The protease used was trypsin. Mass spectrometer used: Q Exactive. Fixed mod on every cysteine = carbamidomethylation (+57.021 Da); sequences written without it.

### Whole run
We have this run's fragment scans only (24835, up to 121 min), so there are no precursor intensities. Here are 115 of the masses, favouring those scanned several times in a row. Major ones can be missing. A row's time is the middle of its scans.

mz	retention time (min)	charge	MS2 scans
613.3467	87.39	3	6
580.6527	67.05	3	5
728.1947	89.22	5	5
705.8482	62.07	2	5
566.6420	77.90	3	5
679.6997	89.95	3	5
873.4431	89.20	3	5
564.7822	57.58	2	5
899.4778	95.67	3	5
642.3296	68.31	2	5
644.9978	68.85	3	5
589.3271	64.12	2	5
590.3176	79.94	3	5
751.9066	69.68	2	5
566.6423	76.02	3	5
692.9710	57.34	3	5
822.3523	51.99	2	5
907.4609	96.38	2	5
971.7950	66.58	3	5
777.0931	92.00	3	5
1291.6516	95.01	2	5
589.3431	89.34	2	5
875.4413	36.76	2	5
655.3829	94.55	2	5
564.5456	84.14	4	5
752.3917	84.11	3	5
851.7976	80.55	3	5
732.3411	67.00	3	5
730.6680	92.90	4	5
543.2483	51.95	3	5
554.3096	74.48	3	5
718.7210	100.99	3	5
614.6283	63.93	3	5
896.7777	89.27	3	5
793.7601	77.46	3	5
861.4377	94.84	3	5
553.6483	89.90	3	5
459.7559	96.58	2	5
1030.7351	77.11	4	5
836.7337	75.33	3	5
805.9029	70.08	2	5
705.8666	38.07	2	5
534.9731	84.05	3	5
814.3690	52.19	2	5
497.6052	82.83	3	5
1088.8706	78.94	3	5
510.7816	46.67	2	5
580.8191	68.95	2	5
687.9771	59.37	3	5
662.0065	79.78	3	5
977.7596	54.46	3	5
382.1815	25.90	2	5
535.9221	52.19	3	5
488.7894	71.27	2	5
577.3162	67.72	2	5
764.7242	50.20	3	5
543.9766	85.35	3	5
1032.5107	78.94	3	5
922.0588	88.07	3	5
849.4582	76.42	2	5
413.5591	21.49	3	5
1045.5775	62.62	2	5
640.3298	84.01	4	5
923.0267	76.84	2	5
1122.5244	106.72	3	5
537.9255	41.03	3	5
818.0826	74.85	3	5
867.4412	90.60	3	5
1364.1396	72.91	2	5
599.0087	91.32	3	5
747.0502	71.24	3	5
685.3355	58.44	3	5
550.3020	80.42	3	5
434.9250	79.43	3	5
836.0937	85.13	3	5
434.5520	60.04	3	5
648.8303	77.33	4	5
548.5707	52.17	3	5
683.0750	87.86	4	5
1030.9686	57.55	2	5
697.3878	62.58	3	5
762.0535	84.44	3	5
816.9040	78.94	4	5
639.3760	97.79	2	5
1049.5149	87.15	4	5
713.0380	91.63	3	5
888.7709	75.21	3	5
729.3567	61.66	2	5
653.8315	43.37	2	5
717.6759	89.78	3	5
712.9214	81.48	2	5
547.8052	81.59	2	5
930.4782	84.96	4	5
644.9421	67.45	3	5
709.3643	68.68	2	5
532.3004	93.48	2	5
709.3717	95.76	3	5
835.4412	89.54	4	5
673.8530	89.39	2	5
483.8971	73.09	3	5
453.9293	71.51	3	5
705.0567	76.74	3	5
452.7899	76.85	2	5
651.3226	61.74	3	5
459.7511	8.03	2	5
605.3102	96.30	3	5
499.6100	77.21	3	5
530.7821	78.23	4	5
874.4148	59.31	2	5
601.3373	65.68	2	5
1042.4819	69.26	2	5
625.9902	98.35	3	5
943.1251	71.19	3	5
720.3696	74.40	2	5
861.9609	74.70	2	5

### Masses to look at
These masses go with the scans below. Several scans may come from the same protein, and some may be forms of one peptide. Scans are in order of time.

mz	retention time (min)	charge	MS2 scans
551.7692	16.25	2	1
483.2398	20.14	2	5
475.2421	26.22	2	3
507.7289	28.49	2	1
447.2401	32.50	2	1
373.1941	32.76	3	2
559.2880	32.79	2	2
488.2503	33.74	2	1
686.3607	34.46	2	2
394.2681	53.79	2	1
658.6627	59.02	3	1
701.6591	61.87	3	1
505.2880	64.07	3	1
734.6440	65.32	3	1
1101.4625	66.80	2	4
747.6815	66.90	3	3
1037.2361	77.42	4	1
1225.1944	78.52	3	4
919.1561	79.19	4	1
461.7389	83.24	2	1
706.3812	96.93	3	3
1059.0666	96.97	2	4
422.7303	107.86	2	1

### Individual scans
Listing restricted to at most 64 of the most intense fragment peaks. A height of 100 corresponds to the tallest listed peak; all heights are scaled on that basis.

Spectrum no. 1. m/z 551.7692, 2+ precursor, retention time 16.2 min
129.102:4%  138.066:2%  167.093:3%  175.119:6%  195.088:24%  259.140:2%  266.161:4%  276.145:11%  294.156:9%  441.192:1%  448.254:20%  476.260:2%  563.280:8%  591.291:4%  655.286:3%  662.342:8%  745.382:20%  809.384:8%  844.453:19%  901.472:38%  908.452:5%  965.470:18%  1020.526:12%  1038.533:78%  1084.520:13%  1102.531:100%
Proposed peptides:
1. HGVM[Oxidation]VDATTR [0.99]
What each peak is:
1102.531 precursor
901.472 y_9-CH4SO
195.088 b_2
448.254 y_4
745.382 y_7-CH4SO
844.453 y_8-CH4SO
965.470 y_9
276.145 b_3-H2O
294.156 b_3
809.384 y_7
563.280 y_5
662.342 y_6
175.119 y_1
908.452 y_8
266.161 a_3
591.291 b_6-CH4SO
167.093 a_2
655.286 b_6
259.140 y_2-NH3
476.260 b_5-CH4SO
441.192 b_4

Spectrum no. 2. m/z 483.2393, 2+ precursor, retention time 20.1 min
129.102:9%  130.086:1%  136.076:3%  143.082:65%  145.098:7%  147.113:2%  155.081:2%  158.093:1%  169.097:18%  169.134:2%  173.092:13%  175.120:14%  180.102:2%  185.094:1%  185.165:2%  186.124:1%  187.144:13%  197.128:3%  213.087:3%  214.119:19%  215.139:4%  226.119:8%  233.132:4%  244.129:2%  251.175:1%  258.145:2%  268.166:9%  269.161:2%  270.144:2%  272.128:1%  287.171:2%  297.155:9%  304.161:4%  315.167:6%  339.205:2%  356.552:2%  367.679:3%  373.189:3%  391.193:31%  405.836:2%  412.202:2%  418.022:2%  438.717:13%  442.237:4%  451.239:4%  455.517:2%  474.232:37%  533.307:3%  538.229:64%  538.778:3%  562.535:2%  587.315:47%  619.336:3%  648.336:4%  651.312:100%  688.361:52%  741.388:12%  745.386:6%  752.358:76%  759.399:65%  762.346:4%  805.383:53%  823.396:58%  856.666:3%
Proposed peptides:
1. AAATLM[Oxidation]SER [0.99]
What each peak is:
651.312 y_5
752.358 y_6
759.399 y_7-CH4SO
143.082 b_2
538.229 y_4
823.396 y_7
805.383 y_7-H2O
688.361 y_6-CH4SO
587.315 y_5-CH4SO
474.232 precursor-H2O++
391.193 y_3
214.119 b_3
175.120 y_1
438.717 y_8-H2O++
173.092 int AT
187.144 int TL-CO
297.155 b_4-H2O
226.119 int AAT-H2O
145.098 int AT-CO
315.167 b_4
215.139 int TL
451.239 precursor-CH4SO++
304.161 y_2
197.128 int TL-H2O
367.679 y_6-H2O++
244.129 int AAT
412.202 y_7++
287.171 a_4
155.081 int AT-H2O
186.124 a_3
158.093 y_1-NH3

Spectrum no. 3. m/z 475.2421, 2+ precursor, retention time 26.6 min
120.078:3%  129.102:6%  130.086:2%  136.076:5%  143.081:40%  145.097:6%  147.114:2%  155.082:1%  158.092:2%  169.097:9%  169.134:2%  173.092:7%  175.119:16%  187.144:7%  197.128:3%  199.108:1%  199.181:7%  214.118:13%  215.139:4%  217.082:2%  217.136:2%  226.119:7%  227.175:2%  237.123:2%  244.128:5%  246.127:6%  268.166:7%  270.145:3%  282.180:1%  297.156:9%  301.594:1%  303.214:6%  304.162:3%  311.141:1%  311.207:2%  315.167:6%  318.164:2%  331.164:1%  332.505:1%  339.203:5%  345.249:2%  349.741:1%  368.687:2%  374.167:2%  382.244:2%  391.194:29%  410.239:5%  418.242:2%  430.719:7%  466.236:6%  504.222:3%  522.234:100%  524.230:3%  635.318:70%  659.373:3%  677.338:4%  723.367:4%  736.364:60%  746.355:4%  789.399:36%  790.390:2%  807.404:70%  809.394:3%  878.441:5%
Relative to scan 2, the neutral mass is about 15.99 Da lighter. Recurring here: that scan's b_2, b_3, b_4, y_1, y_2 and y_3. Shifted by that mass: scan 2's y_4 to 522.234, y_5 to 635.318, y_6 to 736.364, y_7 to 807.404.
Proposed peptides:
1. AAATLMSER [0.99]
What each peak is:
522.234 y_4
807.404 y_7
635.318 y_5
736.364 y_6
143.081 b_2
789.399 y_7-H2O
391.194 y_3
175.119 y_1
214.118 b_3
297.156 b_4-H2O
430.719 y_8-H2O++
173.092 int AT
187.144 int TL-CO
226.119 int AAT-H2O
315.167 b_4
145.097 int AT-CO
466.236 precursor-H2O++
410.239 b_5-H2O
244.128 int AAT
878.441 y_8
215.139 int TL
197.128 int TL-H2O
304.162 y_2
504.222 y_4-H2O
318.164 y_5++
158.092 y_1-NH3
217.082 int SE
374.167 y_3-NH3
368.687 y_6++
155.082 int AT-H2O

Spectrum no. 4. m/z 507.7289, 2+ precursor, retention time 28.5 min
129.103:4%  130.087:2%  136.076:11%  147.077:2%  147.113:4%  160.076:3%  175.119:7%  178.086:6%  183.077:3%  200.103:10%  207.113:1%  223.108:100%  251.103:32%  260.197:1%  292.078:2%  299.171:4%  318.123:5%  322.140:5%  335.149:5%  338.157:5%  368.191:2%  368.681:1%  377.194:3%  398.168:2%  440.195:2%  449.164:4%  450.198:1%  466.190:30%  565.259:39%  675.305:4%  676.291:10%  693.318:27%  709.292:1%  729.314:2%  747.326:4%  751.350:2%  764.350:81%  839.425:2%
Proposed peptides:
1. SYAQVMCR [0.99]
What each peak is:
223.108 a_2
764.350 y_6
565.259 y_4
251.103 b_2
466.190 y_3
693.318 y_5
136.076 imm(Y)
200.103 int AQ
676.291 y_5-NH3
175.119 y_1
318.123 y_2-NH3
335.149 y_2
322.140 b_3
449.164 y_3-NH3
747.326 y_6-NH3
299.171 int AQV
292.078 int MC
450.198 b_4

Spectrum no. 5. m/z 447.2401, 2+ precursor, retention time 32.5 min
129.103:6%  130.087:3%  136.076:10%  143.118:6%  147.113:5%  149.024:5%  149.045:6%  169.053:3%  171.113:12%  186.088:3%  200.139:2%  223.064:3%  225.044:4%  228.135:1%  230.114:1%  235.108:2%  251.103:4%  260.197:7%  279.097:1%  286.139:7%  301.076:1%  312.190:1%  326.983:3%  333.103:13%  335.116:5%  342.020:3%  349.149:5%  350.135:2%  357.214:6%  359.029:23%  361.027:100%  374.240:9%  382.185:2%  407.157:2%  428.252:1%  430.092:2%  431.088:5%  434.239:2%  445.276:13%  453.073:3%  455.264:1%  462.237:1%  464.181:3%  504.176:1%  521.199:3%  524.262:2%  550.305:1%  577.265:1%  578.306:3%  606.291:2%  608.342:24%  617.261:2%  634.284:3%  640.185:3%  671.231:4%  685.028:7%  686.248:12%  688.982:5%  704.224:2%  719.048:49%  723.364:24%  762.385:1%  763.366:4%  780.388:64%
Proposed peptides:
1. LGDYANLK [0.99]
What each peak is:
780.388 y_7
608.342 y_5
723.364 y_6
445.276 y_4
171.113 b_2
136.076 imm(Y)
374.240 y_3
286.139 b_3
260.197 y_2
357.214 y_3-NH3
143.118 a_2
129.103 y_1-H2O
349.149 int YAN
147.113 y_1
763.366 y_7-NH3
634.284 b_6
130.087 y_1-NH3
464.181 int DYAN
350.135 int DYA
606.291 a_6
382.185 y_7-NH3++
407.157 int GDYA
617.261 b_6-NH3
462.237 int YANL
762.385 y_7-H2O
428.252 y_4-NH3

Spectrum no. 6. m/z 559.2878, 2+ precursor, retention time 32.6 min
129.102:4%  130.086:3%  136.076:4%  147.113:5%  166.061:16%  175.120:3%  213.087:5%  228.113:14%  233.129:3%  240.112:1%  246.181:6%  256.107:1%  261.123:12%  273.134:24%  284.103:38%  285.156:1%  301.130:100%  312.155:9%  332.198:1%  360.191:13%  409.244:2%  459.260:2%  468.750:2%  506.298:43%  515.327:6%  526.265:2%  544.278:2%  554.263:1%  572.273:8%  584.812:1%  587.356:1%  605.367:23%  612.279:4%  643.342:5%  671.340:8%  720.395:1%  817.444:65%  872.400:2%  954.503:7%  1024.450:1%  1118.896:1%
Proposed peptides:
1. YHPDVPYVK [0.99]
What each peak is:
301.130 b_2
817.444 y_7
506.298 y_4
273.134 a_2
605.367 y_5
360.191 int VPY
261.123 int PY
312.155 int PDV
572.273 int PDVPY
671.340 int PDVPYV
954.503 y_8
246.181 y_2
147.113 y_1
213.087 int PD
136.076 imm(Y)
129.102 y_1-H2O
612.279 b_5
130.086 y_1-NH3
233.129 int PY-CO
409.244 y_3
459.260 int VPYV
468.750 y_8-H2O++
872.400 b_7
720.395 y_6

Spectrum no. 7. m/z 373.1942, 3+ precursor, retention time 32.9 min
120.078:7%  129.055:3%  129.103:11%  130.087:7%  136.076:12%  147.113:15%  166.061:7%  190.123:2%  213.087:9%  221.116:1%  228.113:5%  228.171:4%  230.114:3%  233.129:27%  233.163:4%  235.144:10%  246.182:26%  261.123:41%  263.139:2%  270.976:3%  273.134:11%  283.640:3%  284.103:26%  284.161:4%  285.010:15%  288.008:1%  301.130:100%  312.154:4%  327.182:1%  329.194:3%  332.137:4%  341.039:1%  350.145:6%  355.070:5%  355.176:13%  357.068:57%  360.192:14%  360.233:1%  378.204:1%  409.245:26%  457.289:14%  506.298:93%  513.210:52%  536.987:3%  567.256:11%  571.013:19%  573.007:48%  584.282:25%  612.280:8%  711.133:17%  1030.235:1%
The same neutral mass as scan 6, in a different charge state and at about the same time. Recurring here: scan 6's b_2, b_5, y_1, y_2, y_3 and y_4.
Proposed peptides:
1. YHPDVPYVK [0.99]
What each peak is:
301.130 b_2
506.298 y_4
513.210 b_4
261.123 int PY
233.129 int PY-CO
409.245 y_3
246.182 y_2
584.282 a_5
147.113 y_1
360.192 int VPY
136.076 imm(Y)
129.103 y_1-H2O
273.134 a_2
235.144 int YV-CO
213.087 int PD
612.280 b_5
130.087 y_1-NH3
350.145 int HPD
228.171 y_2-H2O
312.154 int PDV
263.139 int YV

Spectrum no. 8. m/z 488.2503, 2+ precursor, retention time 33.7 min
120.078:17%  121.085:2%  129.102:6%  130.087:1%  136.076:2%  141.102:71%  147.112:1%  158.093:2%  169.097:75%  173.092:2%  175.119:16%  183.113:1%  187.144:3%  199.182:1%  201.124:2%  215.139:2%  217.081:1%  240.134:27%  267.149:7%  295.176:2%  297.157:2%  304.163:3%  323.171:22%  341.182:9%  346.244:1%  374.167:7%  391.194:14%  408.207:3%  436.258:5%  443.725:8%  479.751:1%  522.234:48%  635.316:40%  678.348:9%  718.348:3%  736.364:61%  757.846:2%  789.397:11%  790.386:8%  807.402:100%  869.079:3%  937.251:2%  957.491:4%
Relative to scan 3, this peptide measures about 26.02 Da heavier. Shared peaks include scan 3's y_1, y_2, y_3, y_4, y_5, y_6 and y_7. Moved by the same mass: that scan's b_2 to 169.097, b_3 to 240.134, b_4 to 341.182.
Proposed peptides:
1. [Delta:H(2)C(2)]-AAATLMSER [0.85]
What each peak is:
807.402 y_7
169.097 b_2
141.102 a_2
736.364 y_6
522.234 y_4
635.316 y_5
240.134 b_3
323.171 b_4-H2O
175.119 y_1
391.194 y_3
789.397 y_7-H2O
341.182 b_4
374.167 y_3-NH3
436.258 b_5-H2O
718.348 y_6-H2O
187.144 int TL-CO
304.163 y_2
173.092 int AT
215.139 int TL
158.093 y_1-NH3
217.081 int SE

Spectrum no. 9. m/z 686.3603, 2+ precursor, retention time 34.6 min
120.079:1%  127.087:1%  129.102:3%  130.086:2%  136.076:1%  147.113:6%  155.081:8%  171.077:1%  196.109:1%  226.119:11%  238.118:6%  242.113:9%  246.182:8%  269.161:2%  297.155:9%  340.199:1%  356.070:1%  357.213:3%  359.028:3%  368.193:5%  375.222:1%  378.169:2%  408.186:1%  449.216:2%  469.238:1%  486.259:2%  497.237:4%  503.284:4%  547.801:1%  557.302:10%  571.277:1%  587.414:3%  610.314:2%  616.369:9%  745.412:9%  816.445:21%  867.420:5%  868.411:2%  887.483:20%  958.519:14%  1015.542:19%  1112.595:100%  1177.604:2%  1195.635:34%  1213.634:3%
Proposed peptides:
1. ASTPGAAAQ[Deamidated]IQEVK [0.99]
What each peak is:
1112.595 y_11
1195.635 y_12-H2O
816.445 y_7
887.483 y_8
1015.542 y_10
958.519 y_9
226.119 int PGA
297.155 int PGAA
616.369 y_5
242.113 b_3-H2O
745.412 y_6
246.182 y_2
155.081 int PG
147.113 y_1
368.193 int PGAAA
497.237 int PGAAAQ[Deamidated]
503.284 y_4
1213.634 y_12
357.213 y_3-H2O
129.102 y_1-H2O
130.086 y_1-NH3
486.259 y_4-NH3
127.087 int PG-CO
375.222 y_3
547.801 y_11-H2O++

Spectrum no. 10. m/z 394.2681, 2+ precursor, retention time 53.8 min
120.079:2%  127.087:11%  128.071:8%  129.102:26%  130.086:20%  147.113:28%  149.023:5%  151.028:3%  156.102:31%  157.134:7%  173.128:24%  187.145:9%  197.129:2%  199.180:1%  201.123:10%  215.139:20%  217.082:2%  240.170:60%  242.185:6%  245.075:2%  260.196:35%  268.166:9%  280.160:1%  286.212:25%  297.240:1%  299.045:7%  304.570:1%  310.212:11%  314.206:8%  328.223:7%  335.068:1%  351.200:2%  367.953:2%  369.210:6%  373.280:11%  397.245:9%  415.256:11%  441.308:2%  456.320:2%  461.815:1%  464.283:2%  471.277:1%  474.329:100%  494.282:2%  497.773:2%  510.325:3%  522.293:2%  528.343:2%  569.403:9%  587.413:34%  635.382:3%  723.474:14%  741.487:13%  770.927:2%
Proposed peptides:
1. LTVTIIK [0.35]
2. LTVTLIK [0.35]
What each peak is, assuming the first:
474.329 y_4
260.196 y_2
147.113 y_1
129.102 y_1-H2O
286.212 a_3
173.128 int TV-CO
130.086 y_1-NH3
215.139 b_2
415.256 b_4
310.212 int TII-H2O
373.280 y_3
201.123 int TV
187.145 a_2
397.245 b_4-H2O
314.206 b_3
328.223 int TII
242.185 y_2-H2O
510.325 b_5-H2O
456.320 y_4-H2O
197.129 b_2-H2O
528.343 b_5

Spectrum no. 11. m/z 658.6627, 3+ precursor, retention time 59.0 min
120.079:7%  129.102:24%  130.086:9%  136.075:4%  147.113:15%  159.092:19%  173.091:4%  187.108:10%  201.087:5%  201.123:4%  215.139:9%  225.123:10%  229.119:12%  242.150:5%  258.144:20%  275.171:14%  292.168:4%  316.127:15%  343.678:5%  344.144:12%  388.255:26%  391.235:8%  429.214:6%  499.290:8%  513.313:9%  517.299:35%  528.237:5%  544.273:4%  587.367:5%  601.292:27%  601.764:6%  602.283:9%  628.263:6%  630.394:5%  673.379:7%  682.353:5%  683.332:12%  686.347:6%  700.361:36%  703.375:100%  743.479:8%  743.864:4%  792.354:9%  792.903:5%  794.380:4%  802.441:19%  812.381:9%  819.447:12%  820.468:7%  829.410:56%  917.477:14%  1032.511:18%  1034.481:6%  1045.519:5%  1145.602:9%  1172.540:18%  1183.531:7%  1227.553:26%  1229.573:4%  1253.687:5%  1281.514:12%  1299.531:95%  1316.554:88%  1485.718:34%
Proposed peptides:
1. KAENTGVELDDVWELQK [0.99]
What each peak is:
703.375 y_5
829.410 b_8
700.361 b_7
517.299 y_4
601.292 b_6
388.255 y_3
129.102 y_1-H2O
258.144 y_2-NH3
159.092 imm(W)
802.441 y_6
1172.540 b_11
1032.511 y_8
316.127 int WE
147.113 y_1
275.171 y_2
917.477 y_7
229.119 int VE
344.144 int LDD
683.332 b_7-NH3
812.381 b_8-NH3
1145.602 y_9
130.086 y_1-NH3
499.290 y_4-H2O
686.347 y_5-NH3
429.214 int WEL
682.353 b_7-H2O
242.150 int LQ
201.087 int AE
343.678 y_5-NH3++
201.123 int VE-CO
544.273 b_5
173.091 int AE-CO

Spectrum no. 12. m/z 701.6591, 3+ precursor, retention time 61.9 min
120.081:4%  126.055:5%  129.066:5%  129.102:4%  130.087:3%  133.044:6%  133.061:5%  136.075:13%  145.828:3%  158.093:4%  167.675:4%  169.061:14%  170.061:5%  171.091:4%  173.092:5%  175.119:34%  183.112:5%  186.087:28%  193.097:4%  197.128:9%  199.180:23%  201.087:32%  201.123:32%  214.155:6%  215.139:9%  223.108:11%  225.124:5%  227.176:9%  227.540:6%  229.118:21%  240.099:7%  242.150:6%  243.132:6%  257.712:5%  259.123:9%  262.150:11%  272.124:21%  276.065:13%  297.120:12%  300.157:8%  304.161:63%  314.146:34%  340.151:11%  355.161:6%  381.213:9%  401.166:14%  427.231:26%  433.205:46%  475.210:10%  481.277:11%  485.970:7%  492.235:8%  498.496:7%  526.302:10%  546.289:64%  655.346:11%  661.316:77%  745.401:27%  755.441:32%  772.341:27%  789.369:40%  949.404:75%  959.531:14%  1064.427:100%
Proposed peptides:
1. GQQLVEAAEIDCQDLEER [0.99]
What each peak is:
1064.427 y_8
661.316 y_5
949.404 y_7
546.289 y_4
304.161 y_2
433.205 y_3
789.369 y_6
314.146 b_3
175.119 y_1
201.087 int EA
201.123 int VE-CO
186.087 b_2
772.341 y_6-NH3
427.231 b_4
229.118 int VE
272.124 int EAA
169.061 b_2-NH3
401.166 int EAAE
276.065 int DC
297.120 b_3-NH3
655.346 b_6
475.210 y_7++
526.302 b_5
215.139 int EI-CO
300.157 int VEA
243.132 int EI
133.044 imm(C(cam))
242.150 int QL
214.155 int QL-CO
225.124 int EI-H2O
173.092 int EA-CO
158.093 a_2

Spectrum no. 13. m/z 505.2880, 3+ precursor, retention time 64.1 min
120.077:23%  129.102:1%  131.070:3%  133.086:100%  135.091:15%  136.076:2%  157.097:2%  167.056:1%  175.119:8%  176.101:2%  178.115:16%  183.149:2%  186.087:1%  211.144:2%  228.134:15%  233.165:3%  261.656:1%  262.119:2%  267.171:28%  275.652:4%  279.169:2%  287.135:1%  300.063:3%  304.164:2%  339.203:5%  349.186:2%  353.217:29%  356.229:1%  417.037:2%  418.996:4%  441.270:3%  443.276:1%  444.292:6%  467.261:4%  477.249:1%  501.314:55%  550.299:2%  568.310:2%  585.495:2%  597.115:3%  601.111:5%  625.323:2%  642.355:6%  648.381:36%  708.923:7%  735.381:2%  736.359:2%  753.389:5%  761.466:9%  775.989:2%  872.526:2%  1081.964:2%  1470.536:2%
Proposed peptides:
1. PLQQTGQLFGGLVR [0.99]
What each peak is:
501.314 y_5
648.381 y_6
228.134 int GGL
761.466 y_7
175.119 y_1
444.292 y_4
339.203 b_3
753.389 b_7
467.261 b_4
735.381 b_7-H2O
736.359 b_7-NH3
550.299 b_5-H2O
262.119 int FGG
211.144 b_2
183.149 a_2
568.310 b_5
287.135 int QTG

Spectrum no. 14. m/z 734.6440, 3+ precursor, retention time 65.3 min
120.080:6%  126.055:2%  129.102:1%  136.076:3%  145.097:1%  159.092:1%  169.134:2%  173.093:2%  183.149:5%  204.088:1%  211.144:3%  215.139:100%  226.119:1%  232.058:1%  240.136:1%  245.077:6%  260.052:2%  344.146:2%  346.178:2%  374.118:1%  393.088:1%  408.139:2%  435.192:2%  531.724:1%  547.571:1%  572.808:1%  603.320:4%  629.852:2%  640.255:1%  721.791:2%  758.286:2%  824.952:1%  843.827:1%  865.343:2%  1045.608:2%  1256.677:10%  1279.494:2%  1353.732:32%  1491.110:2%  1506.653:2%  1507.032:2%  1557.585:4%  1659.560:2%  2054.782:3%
Proposed peptides:
1. ATFDEEEGRDEYDEVAMPV [0.90]
What each peak is:
215.139 y_2
120.080 imm(F)
245.077 int DE
1557.585 b_13
136.076 imm(Y)
1279.494 b_11
346.178 y_3
173.093 b_2
408.139 int DEY
344.146 int DEV
721.791 b_12++
435.192 b_4
374.118 int DEE
843.827 b_14++
145.097 a_2
640.255 b_11++

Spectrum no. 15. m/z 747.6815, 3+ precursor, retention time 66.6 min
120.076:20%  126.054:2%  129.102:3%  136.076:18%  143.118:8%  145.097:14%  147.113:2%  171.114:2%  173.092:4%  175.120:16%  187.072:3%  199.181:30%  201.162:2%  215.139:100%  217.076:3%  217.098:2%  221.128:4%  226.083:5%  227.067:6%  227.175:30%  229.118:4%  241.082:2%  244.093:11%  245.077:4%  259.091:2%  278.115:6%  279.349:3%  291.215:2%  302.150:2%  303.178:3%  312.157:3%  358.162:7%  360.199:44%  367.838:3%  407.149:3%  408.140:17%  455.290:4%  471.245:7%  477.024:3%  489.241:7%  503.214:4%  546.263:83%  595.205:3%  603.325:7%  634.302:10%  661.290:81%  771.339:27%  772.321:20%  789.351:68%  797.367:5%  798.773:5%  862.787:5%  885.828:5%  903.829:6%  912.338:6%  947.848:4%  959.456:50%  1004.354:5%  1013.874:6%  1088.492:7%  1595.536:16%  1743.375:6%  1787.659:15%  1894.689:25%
Proposed peptides:
1. LLIDEYYNEEGLQN[Deamidated]GEGQR [0.99]
What each peak is:
546.263 y_5
661.290 y_6
789.351 y_7
959.456 y_9
360.199 y_3
227.175 b_2
199.181 a_2
771.339 y_7-H2O
772.321 y_7-NH3
136.076 imm(Y)
408.140 int DEY
175.120 y_1
244.093 int NE
143.118 int GL-CO
1088.492 y_10
471.245 int LIDE
358.162 int IDE
489.241 y_4
227.067 int DE-H2O
278.115 int YN
226.083 int NE-H2O
229.118 int ID
245.077 int DE
455.290 b_4
303.178 y_2
187.072 int EG
259.091 int EE
241.082 int EE-H2O
171.114 int GL

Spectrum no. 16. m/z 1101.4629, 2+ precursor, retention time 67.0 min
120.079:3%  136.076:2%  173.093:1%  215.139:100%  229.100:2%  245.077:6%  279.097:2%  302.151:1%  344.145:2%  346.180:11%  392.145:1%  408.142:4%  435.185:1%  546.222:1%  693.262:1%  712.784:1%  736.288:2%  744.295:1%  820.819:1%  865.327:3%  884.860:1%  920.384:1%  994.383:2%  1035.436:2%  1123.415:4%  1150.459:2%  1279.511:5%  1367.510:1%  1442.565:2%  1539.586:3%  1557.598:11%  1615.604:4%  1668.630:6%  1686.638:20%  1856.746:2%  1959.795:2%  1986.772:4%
Same neutral mass as scan 14, at another charge, but 2 min later. Recurring here: scan 14's b_2, b_4, b_11, b_13, y_2 and y_3.
Proposed peptides:
1. ATFDEEEGRDEYDEVAMPV [0.99]
What each peak is:
215.139 y_2
1686.638 b_14
346.180 y_3
1557.598 b_13
245.077 int DE
1668.630 b_14-H2O
1279.511 b_11
408.142 int DEY
1539.586 b_13-H2O
120.079 imm(F)
1035.436 b_9
344.145 int DEV
994.383 b_17++
1442.565 b_12
136.076 imm(Y)
279.097 int YD
1856.746 b_16
1150.459 b_10
229.100 int MP
435.185 b_4
302.151 b_3-H2O
173.093 b_2
693.262 b_6
712.784 b_12-H2O++
546.222 b_5-H2O
392.145 int FDE

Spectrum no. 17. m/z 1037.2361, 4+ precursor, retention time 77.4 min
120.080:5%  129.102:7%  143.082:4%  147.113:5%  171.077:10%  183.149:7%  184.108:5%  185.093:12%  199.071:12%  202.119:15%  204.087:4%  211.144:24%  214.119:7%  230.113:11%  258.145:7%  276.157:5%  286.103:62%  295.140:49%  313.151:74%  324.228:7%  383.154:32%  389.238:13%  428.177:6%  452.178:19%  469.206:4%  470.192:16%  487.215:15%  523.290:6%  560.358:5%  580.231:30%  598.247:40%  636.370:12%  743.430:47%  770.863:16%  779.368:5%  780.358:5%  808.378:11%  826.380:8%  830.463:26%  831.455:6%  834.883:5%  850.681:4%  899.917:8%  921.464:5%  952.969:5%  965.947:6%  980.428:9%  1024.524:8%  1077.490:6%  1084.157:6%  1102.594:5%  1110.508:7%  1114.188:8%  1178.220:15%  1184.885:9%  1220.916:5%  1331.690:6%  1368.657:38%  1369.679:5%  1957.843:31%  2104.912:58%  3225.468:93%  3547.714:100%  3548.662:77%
Proposed peptides:
1. [Delta:H(2)C(2)]-SGDPSQPLLPQHSSLETQLFCEQGDGGTEGHSPSGILEK [0.40]
What each peak is:
3225.468 y_30
3548.662 y_33
313.151 int PSQ
286.103 b_3
2104.912 y_20
295.140 int PSQ-H2O
743.430 y_7
598.247 b_6
1368.657 y_14
383.154 b_4
1957.843 y_19
580.231 b_6-H2O
830.463 y_8
211.144 int PL
452.178 b_5-H2O
770.863 y_16++
470.192 b_5
202.119 int TQ-CO
389.238 y_3
185.093 int PS
636.370 int PSQPLL
808.378 b_8
230.113 int TQ
171.077 b_2
1024.524 y_10
826.380 y_17-NH3++
129.102 y_1-H2O
324.228 int PLL
183.149 int PL-CO
258.145 y_2-H2O
428.177 int DPSQ
120.080 imm(F)
921.464 b_9
276.157 y_2
147.113 y_1
834.883 y_17++
143.082 a_2

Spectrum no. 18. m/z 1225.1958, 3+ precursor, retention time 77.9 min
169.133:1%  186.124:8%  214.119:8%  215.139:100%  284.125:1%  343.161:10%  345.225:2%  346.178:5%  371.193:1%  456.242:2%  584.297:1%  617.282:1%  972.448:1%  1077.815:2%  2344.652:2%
Proposed peptides:
1. NVELQCLDADDAKATFDEEEGRDEYDEVAMPV [0.60]
What each peak is:
215.139 y_2
343.161 b_3
214.119 b_2
186.124 a_2
346.178 y_3
456.242 b_4
972.448 b_8
584.297 b_5
371.193 int ELQ

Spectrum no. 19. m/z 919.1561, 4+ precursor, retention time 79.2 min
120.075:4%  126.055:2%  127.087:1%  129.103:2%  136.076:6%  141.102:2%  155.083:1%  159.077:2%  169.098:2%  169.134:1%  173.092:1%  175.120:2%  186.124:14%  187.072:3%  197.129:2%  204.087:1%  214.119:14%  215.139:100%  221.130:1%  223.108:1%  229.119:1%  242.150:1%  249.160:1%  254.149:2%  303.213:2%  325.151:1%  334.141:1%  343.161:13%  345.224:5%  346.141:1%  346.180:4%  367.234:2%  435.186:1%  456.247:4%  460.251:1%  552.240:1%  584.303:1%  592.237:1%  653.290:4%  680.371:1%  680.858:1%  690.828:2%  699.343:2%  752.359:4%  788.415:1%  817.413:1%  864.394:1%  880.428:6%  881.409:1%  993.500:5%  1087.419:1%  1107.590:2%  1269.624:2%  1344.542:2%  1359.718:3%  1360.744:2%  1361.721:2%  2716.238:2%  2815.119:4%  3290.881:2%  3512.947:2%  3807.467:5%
Proposed peptides:
1. NVELQCLDADDAKATFDEEEGRDEYDEVAMPV [0.60]
What each peak is:
215.139 y_2
214.119 b_2
186.124 a_2
343.161 b_3
136.076 imm(Y)
653.290 y_11-H2O++
346.180 y_3
456.247 b_4
187.072 int DA
159.077 int DA-CO
197.129 y_2-H2O
242.150 int LQ
435.186 int ATFD
229.119 int VE
155.083 int AT-H2O
325.151 b_3-H2O
173.092 int AT
584.303 b_5

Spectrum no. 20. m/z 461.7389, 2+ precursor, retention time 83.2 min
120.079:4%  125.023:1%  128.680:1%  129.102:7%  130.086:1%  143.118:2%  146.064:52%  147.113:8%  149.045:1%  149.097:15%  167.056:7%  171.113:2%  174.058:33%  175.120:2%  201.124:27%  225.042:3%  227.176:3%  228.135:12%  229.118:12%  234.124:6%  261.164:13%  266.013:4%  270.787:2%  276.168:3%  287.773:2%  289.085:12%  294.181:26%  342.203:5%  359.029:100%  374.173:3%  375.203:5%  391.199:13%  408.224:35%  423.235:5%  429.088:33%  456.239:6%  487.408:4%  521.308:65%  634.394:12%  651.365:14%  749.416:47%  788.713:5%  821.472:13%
Proposed peptides:
1. [Acetyl]-MDQLVFK [0.45]
What each peak is:
146.064 a_1
749.416 y_6
174.058 b_1
294.181 y_2
634.394 y_5
289.085 b_2
147.113 y_1
129.102 y_1-H2O
120.079 imm(F)
276.168 y_2-H2O
130.086 y_1-NH3

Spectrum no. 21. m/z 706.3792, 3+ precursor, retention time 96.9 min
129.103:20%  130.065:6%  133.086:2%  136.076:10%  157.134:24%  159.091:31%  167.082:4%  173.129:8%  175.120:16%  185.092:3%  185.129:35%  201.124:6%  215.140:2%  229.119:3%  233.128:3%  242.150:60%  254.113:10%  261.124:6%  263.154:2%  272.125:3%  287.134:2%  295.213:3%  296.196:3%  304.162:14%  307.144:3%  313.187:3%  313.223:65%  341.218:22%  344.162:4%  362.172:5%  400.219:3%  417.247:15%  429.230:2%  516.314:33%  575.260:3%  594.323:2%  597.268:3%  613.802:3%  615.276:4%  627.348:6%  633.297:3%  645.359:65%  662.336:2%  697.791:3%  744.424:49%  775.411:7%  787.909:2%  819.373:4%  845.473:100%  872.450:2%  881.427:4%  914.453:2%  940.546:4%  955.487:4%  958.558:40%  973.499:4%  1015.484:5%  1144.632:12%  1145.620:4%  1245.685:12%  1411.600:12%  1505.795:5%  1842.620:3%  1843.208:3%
Proposed peptides:
1. ALGVPSSPYTWLTVEVLER [0.99]
What each peak is:
845.473 y_7
313.223 a_4
645.359 y_5
242.150 b_3
744.424 y_6
958.558 y_8
185.129 b_2
516.314 y_4
159.091 imm(W)
157.134 a_2
341.218 b_4
175.120 y_1
417.247 y_3
304.162 y_2
1144.632 y_9
1245.685 y_10
254.113 int PSS-H2O
136.076 imm(Y)
173.129 int TV-CO
261.124 int PY
201.124 int TV
627.348 y_5-H2O
362.172 int PYT
1505.795 y_12
344.162 int PYT-H2O
167.082 int PS-H2O
940.546 y_8-H2O
955.487 b_10-H2O
973.499 b_10
400.219 y_3-NH3
272.125 int PSS
233.128 int PY-CO
185.092 int PS
229.119 int VE
787.909 y_13-H2O++
287.134 y_2-NH3
594.323 b_7-H2O
872.450 b_9
215.140 int LT

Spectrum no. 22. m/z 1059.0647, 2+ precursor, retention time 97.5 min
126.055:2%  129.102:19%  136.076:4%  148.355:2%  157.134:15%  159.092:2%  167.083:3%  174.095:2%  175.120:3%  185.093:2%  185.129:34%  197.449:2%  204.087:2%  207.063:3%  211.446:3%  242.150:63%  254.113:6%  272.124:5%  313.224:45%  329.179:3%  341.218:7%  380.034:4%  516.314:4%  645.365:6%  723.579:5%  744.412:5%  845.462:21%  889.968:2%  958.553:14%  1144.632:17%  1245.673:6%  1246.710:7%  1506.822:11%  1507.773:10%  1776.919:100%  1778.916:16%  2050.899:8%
Same neutral mass as scan 21, in a different charge state. The peaks in common include that scan's y_1, y_4, y_5, y_6, y_7, y_8, y_9 and y_10.
Proposed peptides:
1. ALGVPSSPYTWLTVEVLER [0.99]
What each peak is:
1776.919 y_15
242.150 b_3
313.224 a_4
185.129 b_2
845.462 y_7
1144.632 y_9
157.134 a_2
958.553 y_8
341.218 b_4
1245.673 y_10
254.113 int PSS-H2O
645.365 y_5
272.124 int PSS
744.412 y_6
516.314 y_4
136.076 imm(Y)
175.120 y_1
167.083 int PS-H2O
185.093 int PS
159.092 imm(W)

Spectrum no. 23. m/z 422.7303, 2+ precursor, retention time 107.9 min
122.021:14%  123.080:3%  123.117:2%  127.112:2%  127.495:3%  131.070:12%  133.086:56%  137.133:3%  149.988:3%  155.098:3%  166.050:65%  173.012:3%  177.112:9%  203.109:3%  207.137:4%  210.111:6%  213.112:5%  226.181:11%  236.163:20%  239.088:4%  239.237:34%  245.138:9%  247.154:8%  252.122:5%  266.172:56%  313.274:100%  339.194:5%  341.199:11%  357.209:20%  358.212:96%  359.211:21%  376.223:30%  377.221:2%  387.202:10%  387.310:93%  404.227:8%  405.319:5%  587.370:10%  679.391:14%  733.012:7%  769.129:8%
Proposed peptides:
1. KQTENPK [0.30]
What each peak is:
358.212 b_3

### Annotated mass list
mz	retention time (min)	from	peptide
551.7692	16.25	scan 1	HGVM[Oxidation]VDATTR
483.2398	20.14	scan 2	AAATLM[Oxidation]SER
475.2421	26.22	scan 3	AAATLMSER
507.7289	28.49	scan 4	SYAQVMCR
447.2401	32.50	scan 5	LGDYANLK
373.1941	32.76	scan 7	YHPDVPYVK
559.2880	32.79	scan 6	YHPDVPYVK
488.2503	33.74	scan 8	[Delta:H(2)C(2)]-AAATLMSER
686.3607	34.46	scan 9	ASTPGAAAQ[Deamidated]IQEVK
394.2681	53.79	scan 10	LTVTIIK (only a guess)
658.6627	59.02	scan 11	KAENTGVELDDVWELQK
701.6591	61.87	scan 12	GQQLVEAAEIDCQDLEER
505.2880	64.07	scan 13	PLQQTGQLFGGLVR
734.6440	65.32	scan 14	ATFDEEEGRDEYDEVAMPV
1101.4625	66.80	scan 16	ATFDEEEGRDEYDEVAMPV
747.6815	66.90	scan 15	LLIDEYYNEEGLQN[Deamidated]GEGQR
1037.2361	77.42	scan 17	[Delta:H(2)C(2)]-SGDPSQPLLPQHSSLETQLFCEQGDGGTEGHSPSGILEK (only a guess)
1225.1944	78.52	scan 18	NVELQCLDADDAKATFDEEEGRDEYDEVAMPV (uncertain)
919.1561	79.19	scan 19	NVELQCLDADDAKATFDEEEGRDEYDEVAMPV (uncertain)
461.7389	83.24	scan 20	[Acetyl]-MDQLVFK (only a guess)
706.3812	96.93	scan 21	ALGVPSSPYTWLTVEVLER
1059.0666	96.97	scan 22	ALGVPSSPYTWLTVEVLER
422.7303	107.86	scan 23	KQTENPK (only a guess)